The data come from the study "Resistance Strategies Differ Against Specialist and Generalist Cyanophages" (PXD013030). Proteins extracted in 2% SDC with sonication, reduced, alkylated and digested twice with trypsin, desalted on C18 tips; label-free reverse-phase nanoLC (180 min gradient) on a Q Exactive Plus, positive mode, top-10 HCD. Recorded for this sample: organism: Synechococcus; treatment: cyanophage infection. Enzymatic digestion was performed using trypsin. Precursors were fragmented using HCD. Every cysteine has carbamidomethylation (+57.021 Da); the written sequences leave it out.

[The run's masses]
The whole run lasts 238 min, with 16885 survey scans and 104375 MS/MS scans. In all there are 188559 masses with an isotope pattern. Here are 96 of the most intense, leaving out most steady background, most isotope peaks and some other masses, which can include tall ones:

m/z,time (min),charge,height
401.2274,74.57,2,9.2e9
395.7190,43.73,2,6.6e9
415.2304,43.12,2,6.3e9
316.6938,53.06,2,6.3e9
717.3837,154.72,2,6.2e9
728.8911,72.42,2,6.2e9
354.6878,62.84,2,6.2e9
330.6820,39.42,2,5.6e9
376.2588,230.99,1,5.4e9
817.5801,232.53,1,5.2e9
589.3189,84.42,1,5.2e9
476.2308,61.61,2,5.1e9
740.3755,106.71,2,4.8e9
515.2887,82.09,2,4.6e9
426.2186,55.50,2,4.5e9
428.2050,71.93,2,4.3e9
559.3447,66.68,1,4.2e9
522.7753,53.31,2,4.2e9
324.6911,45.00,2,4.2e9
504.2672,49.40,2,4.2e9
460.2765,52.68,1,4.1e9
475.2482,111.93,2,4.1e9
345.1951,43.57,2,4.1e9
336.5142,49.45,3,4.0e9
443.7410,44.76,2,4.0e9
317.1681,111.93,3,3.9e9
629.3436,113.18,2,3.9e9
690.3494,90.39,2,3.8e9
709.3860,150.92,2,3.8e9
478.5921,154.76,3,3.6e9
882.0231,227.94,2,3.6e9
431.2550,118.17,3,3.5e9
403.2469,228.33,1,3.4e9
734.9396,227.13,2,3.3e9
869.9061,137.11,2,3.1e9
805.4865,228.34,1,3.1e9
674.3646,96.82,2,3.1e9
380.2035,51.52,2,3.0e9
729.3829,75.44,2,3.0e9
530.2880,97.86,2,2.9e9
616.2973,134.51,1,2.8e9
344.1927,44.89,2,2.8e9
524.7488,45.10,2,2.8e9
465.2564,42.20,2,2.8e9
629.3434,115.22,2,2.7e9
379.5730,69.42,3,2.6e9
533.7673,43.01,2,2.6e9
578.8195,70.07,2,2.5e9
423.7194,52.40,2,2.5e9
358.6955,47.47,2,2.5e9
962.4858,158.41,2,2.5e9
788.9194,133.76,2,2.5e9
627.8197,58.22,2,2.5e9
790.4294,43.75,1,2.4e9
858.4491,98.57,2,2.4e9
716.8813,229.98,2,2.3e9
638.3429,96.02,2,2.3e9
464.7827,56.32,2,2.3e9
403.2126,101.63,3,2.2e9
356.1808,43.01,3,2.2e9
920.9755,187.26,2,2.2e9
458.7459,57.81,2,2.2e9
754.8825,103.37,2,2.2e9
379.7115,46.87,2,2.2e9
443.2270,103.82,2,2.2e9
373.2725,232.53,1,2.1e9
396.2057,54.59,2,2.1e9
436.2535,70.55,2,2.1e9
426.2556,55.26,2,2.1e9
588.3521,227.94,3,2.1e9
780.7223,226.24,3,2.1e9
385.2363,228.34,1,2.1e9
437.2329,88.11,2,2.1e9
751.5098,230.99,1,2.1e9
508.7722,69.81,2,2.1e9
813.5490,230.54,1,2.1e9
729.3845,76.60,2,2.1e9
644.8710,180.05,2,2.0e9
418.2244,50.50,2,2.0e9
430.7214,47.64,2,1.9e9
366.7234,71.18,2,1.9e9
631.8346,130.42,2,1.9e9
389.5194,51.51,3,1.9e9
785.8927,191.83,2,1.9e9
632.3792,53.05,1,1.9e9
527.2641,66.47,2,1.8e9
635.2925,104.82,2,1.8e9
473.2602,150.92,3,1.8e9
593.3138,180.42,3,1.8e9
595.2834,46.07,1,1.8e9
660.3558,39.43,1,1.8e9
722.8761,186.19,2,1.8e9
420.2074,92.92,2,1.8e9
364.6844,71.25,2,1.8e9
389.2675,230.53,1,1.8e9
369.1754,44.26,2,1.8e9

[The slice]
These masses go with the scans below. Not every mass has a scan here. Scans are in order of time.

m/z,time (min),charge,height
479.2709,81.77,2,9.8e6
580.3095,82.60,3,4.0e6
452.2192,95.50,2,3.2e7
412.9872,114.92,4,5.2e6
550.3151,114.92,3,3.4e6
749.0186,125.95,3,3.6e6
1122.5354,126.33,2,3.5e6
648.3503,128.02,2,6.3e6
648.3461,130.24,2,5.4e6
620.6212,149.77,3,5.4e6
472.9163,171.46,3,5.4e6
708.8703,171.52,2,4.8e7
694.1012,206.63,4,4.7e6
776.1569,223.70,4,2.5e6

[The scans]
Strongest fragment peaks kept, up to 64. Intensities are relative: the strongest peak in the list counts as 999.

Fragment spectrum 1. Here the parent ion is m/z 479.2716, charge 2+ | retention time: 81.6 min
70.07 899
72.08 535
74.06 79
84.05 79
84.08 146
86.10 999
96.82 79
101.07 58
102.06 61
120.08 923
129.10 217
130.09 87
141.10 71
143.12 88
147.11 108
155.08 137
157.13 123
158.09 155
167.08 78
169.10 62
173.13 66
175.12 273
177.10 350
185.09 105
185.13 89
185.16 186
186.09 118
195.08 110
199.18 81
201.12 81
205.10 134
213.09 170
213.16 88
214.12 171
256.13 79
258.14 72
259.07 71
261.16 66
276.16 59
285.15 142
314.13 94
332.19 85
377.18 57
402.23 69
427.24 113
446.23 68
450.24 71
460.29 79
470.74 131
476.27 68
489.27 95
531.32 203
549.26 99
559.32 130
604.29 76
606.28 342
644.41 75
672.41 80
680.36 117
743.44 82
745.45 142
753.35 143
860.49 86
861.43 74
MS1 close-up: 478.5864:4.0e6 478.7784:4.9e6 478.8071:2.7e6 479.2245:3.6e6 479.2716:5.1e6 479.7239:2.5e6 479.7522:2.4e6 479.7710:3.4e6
What each peak is: 175.12 y1 +R, 460.29 y4 +TAI, 531.32 y5 +A, 644.41 y6 +I, 745.45 y7 +T, 860.49 y8 +D, 213.09 b2 +PD, 314.13 b3 +T, 158.09 y1-NH3, 195.08 b2-H2O, 185.09 a2, 70.07 Imm-P, 74.06 Imm-T, 86.10 Imm-L/I
Likeliest peptide: PDTIATAIR (prob. 99%)

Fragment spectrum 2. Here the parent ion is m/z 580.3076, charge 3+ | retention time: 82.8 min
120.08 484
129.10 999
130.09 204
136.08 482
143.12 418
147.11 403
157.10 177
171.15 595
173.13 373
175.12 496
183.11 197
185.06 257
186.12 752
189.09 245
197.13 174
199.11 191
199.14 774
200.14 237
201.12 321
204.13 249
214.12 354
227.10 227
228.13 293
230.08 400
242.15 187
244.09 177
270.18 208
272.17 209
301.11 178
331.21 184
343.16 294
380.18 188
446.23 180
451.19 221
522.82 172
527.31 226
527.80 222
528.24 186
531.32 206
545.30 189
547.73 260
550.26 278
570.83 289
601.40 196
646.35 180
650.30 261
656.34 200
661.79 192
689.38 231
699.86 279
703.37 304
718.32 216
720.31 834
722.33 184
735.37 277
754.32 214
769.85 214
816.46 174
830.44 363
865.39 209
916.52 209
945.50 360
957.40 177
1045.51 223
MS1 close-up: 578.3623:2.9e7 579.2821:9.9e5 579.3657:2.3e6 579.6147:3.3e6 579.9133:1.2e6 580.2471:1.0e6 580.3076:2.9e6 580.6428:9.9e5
What each peak is: 147.11 y1 +K, 656.34 y14++, 699.86 y15++ +S, 735.37 y16++ +A, 157.10 b2 +GV, 270.18 b3 +I, 130.09 y1-NH3, 200.14 y2-H2O, 201.12 y2-NH3, 129.10 a2
Likeliest peptide: GVIASSAGN[Deamidated]HAQGVALSAK (prob. 55%); else GVIASSAGNHAQ[Deamidated]GVALSAK (prob. 20%)
These differ only in where the modification sits.

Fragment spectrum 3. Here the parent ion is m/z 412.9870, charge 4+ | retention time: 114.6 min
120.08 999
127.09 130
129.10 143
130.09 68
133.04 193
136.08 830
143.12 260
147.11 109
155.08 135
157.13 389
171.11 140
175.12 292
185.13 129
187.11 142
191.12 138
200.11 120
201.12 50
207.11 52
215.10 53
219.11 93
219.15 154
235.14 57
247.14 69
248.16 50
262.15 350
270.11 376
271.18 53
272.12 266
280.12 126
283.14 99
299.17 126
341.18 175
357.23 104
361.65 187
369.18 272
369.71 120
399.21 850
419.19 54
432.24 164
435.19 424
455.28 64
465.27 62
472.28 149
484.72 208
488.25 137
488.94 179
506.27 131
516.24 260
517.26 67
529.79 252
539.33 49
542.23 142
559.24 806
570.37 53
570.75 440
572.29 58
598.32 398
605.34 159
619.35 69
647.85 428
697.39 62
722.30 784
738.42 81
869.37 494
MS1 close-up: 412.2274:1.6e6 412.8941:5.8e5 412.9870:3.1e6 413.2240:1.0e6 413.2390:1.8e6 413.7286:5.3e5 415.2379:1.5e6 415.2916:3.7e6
What each peak is: 175.12 y1 +R, 539.33 y5, 472.28 y8++ +TFR, 529.79 y9++ +D, 598.32 y10++ +H, 399.21 y10+++, 647.85 y11++ +V, 432.24 y11+++, 697.39 y12++ +V, 465.27 y12+++, 488.94 y13+++ +A, 185.13 b2 +AL, 157.13 a2, 120.08 Imm-F
Likeliest peptide: ALAVVHDTFRPIPGR (prob. 99%)

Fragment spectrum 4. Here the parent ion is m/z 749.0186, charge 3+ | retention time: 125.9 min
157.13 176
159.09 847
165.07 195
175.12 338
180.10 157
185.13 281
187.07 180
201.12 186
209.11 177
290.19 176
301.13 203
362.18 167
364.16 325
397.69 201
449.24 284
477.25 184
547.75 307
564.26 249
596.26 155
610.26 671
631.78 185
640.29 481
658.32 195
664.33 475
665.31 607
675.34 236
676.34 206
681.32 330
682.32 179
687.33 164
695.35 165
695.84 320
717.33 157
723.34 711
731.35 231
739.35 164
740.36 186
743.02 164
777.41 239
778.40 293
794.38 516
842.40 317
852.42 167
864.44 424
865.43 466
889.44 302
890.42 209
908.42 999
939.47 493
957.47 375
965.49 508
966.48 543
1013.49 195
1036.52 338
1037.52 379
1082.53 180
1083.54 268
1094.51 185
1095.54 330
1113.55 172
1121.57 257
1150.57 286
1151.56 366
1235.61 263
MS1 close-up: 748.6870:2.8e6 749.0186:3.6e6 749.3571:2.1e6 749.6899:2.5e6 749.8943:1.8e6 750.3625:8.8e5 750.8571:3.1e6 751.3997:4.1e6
What each peak is: 449.24 y4, 564.26 y5 +N[Deamidated], 665.31 y6 +T, 778.40 y7 +I, 865.43 y8 +S, 966.48 y9 +T, 1037.52 y10 +A, 1151.56 y11 +N, 209.11 b2 +HA, 610.26 b6, 723.34 b7 +I, 362.18 b7++, 794.38 b8 +A, 397.69 b8++, 908.42 b9 +N, 1094.51 b10 +W, 547.75 b10++, 640.29 b12++ +NA, 717.33 y13-H2O++, 890.42 b9-H2O, 596.26 b11-NH3++, 631.78 b12-NH3++, 682.32 b13-NH3++, 695.35 a7, 743.02 parent-H2O+++, 157.13 int IA-CO, 185.13 int IA, 187.07 int AD, 201.12 int SI, 301.13 int NW, 159.09 Imm-W
Likeliest peptide: HADATNIANWNATSITN[Deamidated]NSTK (prob. 95%)

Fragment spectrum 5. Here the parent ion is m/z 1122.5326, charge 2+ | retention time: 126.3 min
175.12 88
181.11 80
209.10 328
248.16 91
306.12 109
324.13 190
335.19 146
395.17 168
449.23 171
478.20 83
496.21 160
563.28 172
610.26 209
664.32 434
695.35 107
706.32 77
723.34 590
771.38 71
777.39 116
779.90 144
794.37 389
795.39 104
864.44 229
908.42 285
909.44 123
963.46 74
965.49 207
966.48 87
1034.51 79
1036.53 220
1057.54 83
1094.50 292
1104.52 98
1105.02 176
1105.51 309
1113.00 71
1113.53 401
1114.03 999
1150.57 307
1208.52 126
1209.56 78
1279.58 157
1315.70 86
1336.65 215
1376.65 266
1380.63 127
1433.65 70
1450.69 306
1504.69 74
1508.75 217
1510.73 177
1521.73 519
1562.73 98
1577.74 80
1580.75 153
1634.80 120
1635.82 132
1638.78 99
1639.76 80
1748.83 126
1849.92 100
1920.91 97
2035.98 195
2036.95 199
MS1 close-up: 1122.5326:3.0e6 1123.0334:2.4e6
Compared with scan 4, the neutral mass is about 0.98 Da lighter. Shared peaks include that scan's b2, b6, b7, b8, b9, b10 and y4. Shifted by that mass: that scan's y5 to 563.28, y6 to 664.32, y8 to 864.44, y9 to 965.49, y10 to 1036.53.
What each peak is: 248.16 y2 +TK, 335.19 y3 +S, 449.23 y4 +N, 563.28 y5 +N, 664.32 y6 +T, 864.44 y8 +SI, 965.49 y9 +T, 1036.53 y10 +A, 1150.57 y11 +N, 1336.65 y12 +W, 1450.69 y13 +N, 1521.73 y14 +A, 1634.80 y15 +I, 1748.83 y16 +N, 1849.92 y17 +T, 2035.98 y19 +DA, 209.10 b2 +HA, 324.13 b3 +D, 395.17 b4 +A, 496.21 b5 +T, 610.26 b6 +N, 723.34 b7 +I, 794.37 b8 +A, 908.42 b9 +N, 1094.50 b10 +W, 1279.58 b12 +NA, 1380.63 b13 +T, 1580.75 b15 +SI, 1433.65 y13-NH3, 1504.69 y14-NH3, 306.12 b3-H2O, 478.20 b5-H2O, 706.32 b7-NH3, 1562.73 b15-H2O, 181.11 a2, 695.35 a7, 1113.53 parent-H2O++, 1114.03 parent-NH3++, 1635.82 y15 iso1
Likeliest peptide: HADATNIANWNATSITNNSTK (prob. 99%)

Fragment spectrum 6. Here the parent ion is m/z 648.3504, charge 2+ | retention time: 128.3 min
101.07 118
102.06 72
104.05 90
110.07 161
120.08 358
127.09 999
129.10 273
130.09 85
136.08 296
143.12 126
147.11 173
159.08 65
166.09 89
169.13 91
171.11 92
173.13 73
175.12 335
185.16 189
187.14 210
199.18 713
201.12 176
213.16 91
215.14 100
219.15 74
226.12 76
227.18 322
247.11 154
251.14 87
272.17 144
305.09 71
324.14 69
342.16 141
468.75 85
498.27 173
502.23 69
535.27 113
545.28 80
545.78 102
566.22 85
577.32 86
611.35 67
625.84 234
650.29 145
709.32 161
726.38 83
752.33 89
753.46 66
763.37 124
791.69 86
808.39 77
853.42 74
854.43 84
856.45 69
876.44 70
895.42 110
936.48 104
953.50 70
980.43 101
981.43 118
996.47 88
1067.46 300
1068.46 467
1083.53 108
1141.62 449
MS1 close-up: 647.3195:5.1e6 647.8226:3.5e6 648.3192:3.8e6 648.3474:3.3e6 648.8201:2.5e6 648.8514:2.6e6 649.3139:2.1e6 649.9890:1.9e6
What each peak is: 175.12 y1 +R, 498.27 y4 +PPE, 611.35 y5 +L, 726.38 y6 +D, 1083.53 y9 +DEL, 213.16 b2 +VI, 185.16 a2, 102.06 Imm-E
Likeliest peptide: VIDELDLPPER (prob. 90%)
Probable co-eluting peptide: LLSGCLDCLSR (2+, m/z 647.32): 227.18 b2, 535.27 y4, 650.29 y5, 763.37 y6, 980.43 y8, 1067.46 y9

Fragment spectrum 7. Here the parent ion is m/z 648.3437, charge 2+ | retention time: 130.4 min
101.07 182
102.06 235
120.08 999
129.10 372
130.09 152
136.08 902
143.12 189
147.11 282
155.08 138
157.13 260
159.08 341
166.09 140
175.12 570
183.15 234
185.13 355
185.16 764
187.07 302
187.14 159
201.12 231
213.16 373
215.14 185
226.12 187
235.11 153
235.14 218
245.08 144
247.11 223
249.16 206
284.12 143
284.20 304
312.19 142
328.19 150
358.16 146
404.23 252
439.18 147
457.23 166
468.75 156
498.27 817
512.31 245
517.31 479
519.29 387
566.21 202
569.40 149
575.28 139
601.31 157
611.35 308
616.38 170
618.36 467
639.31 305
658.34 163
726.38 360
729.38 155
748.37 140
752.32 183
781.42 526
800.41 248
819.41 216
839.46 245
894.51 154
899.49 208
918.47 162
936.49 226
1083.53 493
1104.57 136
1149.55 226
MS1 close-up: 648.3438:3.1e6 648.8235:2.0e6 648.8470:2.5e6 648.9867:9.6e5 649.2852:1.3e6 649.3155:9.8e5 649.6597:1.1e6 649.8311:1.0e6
Same precursor as scan 6, but 2 min later. Recurring here: that scan's b2, y1, y4, y5, y6 and y9.
What each peak is: 175.12 y1 +R, 498.27 y4 +PPE, 611.35 y5 +L, 726.38 y6 +D, 839.46 y7 +L, 1083.53 y9 +DE, 213.16 b2 +VI, 328.19 b3 +D, 457.23 b4 +E, 185.16 a2, 358.16 int IDE, 102.06 Imm-E
Likeliest peptide: VIDELDLPPER (prob. 99%)

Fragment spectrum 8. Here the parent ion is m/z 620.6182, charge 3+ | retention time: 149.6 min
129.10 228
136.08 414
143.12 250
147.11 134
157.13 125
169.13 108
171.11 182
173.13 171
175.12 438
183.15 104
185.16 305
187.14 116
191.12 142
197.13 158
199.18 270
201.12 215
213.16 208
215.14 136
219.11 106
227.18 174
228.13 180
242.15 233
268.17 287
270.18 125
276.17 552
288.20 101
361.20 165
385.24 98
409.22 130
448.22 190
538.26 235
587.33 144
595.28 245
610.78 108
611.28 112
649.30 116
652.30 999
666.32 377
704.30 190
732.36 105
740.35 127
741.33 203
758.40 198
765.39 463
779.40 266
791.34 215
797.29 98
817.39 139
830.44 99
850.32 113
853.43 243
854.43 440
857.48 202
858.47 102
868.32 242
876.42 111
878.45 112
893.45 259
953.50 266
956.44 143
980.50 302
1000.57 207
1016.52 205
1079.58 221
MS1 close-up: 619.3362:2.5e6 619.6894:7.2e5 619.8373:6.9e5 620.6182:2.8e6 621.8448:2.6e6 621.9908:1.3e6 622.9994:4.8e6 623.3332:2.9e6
What each peak is: 175.12 y1 +R, 276.17 y2 +T, 448.22 y4 +GD, 595.28 y5 +F, 652.30 y6 +G, 765.39 y7 +I, 893.45 y8 +Q, 797.29 b8, 868.32 b9 +A, 876.42 y8-NH3, 850.32 b9-H2O, 242.15 int AAV, 136.08 Imm-Y
Likeliest peptide: SSDTDGYAAVQIGFGDTR (prob. 99%)
Probable co-eluting peptide: ILTHLSGEEVLQEAYR (3+, m/z 620.00): 227.18 b2, 409.22 y3, 538.26 y4, 666.32 y5, 779.40 y6, 980.50 b9, 1079.58 b10

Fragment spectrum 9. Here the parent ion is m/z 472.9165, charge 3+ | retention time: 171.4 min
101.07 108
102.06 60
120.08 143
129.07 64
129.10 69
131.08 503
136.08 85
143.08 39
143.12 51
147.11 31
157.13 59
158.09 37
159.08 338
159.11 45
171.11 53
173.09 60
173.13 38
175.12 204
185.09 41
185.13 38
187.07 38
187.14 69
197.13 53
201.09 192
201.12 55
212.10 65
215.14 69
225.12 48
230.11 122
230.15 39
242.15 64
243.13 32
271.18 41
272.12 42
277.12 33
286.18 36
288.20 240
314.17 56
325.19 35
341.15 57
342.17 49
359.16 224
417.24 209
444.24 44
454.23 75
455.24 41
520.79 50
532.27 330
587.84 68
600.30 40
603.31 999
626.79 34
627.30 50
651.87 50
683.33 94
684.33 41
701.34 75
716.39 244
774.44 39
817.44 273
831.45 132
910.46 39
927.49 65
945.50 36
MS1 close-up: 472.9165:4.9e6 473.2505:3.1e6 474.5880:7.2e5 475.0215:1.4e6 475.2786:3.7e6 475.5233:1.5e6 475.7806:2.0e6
What each peak is: 175.12 y1 +R, 288.20 y2 +L, 417.24 y3 +E, 532.27 y4 +D, 603.31 y5 +A, 716.39 y6 +L, 817.44 y7 +T, 945.50 y8 +Q, 159.08 b2 +SA, 230.11 b3 +A, 359.16 b4 +E, 600.30 b6 +IQ, 701.34 b7 +T, 158.09 y1-NH3, 271.18 y2-NH3, 927.49 y8-H2O, 520.79 y9-H2O++, 212.10 b3-H2O, 341.15 b4-H2O, 454.23 b5-H2O, 683.33 b7-H2O, 131.08 a2, 143.08 int AA, 157.13 int LA-CO, 173.09 int AE-CO, 185.13 int LA, 187.07 int AD, 187.14 int TL-CO, 197.13 int TL-H2O, 201.09 int AE, 215.14 int TL, 225.12 int EI-H2O, 242.15 int IQ, 243.13 int EI, 272.12 int AAE, 286.18 int TLA, 314.17 int AEI, 101.07 Imm-Q, 102.06 Imm-E
Likeliest peptide: SAAEIQTLADELR (prob. 99%)

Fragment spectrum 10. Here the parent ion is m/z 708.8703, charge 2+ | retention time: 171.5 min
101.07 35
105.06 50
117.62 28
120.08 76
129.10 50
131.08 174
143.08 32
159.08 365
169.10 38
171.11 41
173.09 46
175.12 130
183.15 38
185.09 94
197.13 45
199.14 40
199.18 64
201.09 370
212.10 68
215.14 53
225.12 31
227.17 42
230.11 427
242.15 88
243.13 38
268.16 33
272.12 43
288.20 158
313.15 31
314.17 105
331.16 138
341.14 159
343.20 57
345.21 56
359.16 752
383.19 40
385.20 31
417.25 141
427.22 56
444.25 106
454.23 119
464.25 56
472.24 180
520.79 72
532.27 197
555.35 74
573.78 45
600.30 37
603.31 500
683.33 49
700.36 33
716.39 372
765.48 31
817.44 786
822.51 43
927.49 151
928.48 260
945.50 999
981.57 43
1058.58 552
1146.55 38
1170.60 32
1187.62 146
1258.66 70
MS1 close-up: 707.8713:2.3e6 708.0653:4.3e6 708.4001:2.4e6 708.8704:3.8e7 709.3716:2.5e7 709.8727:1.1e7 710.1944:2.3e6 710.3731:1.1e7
The same neutral mass as scan 9, at another charge and at about the same time. The peaks in common include that scan's y1, y2, y3, y4, y5, y6, y7 and y8.
What each peak is: 175.12 y1 +R, 288.20 y2 +L, 417.25 y3 +E, 532.27 y4 +D, 603.31 y5 +A, 716.39 y6 +L, 817.44 y7 +T, 945.50 y8 +Q, 1058.58 y9 +I, 1187.62 y10 +E, 1258.66 y11 +A, 159.08 b2 +SA, 230.11 b3 +A, 359.16 b4 +E, 472.24 b5 +I, 600.30 b6 +Q, 927.49 y8-H2O, 928.48 y8-NH3, 464.25 y8-H2O++, 520.79 y9-H2O++, 1170.60 y10-NH3, 212.10 b3-H2O, 341.14 b4-H2O, 454.23 b5-H2O, 683.33 b7-H2O, 131.08 a2, 331.16 a4, 444.25 a5, 700.36 parent-NH3++, 143.08 int AA, 173.09 int AE-CO, 197.13 int TL-H2O, 201.09 int AE, 215.14 int TL, 225.12 int EI-H2O, 242.15 int IQ, 243.13 int EI, 272.12 int AAE, 314.17 int AEI, 343.20 int IQT, 385.20 int AAEI, 101.07 Imm-Q
Likeliest peptide: SAAEIQTLADELR (prob. 99%)
Probable co-eluting peptide: IIETADQTAATAIGPIPLPTK (3+, m/z 707.73): 227.17 b2, 345.21 y3, 555.35 y5, 765.48 y7, 822.51 y8

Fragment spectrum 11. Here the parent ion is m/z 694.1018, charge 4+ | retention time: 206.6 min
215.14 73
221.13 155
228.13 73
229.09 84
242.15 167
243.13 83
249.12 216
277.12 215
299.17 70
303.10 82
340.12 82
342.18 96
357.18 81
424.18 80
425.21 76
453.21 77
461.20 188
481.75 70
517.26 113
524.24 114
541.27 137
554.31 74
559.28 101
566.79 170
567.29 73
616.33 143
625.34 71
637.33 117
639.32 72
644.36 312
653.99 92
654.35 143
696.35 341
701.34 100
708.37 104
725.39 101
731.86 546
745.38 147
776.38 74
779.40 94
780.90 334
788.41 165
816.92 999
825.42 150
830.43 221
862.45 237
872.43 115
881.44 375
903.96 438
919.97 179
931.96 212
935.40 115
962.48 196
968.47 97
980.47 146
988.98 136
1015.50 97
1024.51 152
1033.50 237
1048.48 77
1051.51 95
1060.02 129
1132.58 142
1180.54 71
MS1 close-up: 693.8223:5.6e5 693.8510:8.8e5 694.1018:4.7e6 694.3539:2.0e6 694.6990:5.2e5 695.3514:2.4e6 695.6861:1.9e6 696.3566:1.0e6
What each peak is: 554.31 y4, 625.34 y5 +A, 825.42 y7 +EA, 962.48 y8 +H, 481.75 y8++, 1033.50 y9 +A, 517.26 y9++, 1132.58 y10 +V, 566.79 y10++, 616.33 y11++ +V, 696.35 y12++ +C, 731.86 y13++ +A, 788.41 y14++ +L, 816.92 y15++ +G, 881.44 y16++ +E, 931.96 y17++ +T, 988.98 y18++ +N, 1024.51 y19++ +A, 1060.02 y20++ +A, 541.27 b5, 654.35 b6 +L, 725.39 b7 +A, 1015.50 y9-H2O, 872.43 y16-H2O++, 980.47 y18-NH3++, 1051.51 y20-NH3++, 524.24 b5-NH3, 637.33 b6-NH3, 708.37 b7-NH3, 779.40 b8-NH3, 1180.54 b12-NH3, 215.14 int IE-CO, 228.13 int NL, 229.09 int NN, 242.15 int LQ, 243.13 int IE, 299.17 int NLA, 342.18 int NNL
Likeliest peptide: ALQNNLAANTEGLACVVAHEAAHIER isolated at M+1 (prob. 99%)

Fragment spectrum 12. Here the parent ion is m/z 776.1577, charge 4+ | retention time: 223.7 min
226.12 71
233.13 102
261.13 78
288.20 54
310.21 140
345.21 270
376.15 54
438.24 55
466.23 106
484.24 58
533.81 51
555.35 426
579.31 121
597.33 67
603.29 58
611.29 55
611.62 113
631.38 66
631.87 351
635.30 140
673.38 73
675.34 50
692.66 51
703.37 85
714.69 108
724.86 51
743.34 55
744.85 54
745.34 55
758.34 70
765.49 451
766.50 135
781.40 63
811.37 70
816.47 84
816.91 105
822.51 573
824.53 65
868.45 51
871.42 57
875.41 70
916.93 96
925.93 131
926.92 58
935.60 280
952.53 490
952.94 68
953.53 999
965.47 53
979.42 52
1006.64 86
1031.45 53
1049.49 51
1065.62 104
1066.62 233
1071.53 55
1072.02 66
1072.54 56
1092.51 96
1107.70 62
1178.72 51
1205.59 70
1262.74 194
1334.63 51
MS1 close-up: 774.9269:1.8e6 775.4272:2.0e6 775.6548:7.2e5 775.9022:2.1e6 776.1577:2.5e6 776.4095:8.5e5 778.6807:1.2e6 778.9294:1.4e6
What each peak is: 345.21 y3 +PTK, 555.35 y5 +PL, 765.49 y7 +PI, 822.51 y8 +G, 935.60 y9 +I, 1178.72 y12 +ATA, 261.13 b2 +M[Oxidation]L, 376.15 b3 +D, 979.42 b8, 1092.51 b9 +I, 1205.59 b10 +I, 603.29 b10++, 1334.63 b11 +E, 811.37 b14++ +TAD, 875.41 b15++ +Q, 925.93 b16++ +T, 744.85 b13-H2O++, 745.34 b13-NH3++, 916.93 b16-H2O++, 952.94 b17-NH3++, 233.13 a2
Likeliest peptide: M[Oxidation]LDLSCDKIIETADQTAATAIGPIPLPTK isolated at M+2 (prob. 99%)

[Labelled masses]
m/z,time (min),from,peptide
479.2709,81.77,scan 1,PDTIATAIR
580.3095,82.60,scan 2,GVIASSAGN[Deamidated]HAQGVALSAK (uncertain)
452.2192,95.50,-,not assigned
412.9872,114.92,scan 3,ALAVVHDTFRPIPGR
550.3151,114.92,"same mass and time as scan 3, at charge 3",ALAVVHDTFRPIPGR
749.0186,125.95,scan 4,HADATNIANWNATSITN[Deamidated]NSTK
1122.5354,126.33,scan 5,HADATNIANWNATSITNNSTK
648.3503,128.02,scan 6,VIDELDLPPER
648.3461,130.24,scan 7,VIDELDLPPER
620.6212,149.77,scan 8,SSDTDGYAAVQIGFGDTR
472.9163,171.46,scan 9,SAAEIQTLADELR
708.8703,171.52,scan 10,SAAEIQTLADELR
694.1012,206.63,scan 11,ALQNNLAANTEGLACVVAHEAAHIER isolated at M+1
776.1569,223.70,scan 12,M[Oxidation]LDLSCDKIIETADQTAATAIGPIPLPTK isolated at M+2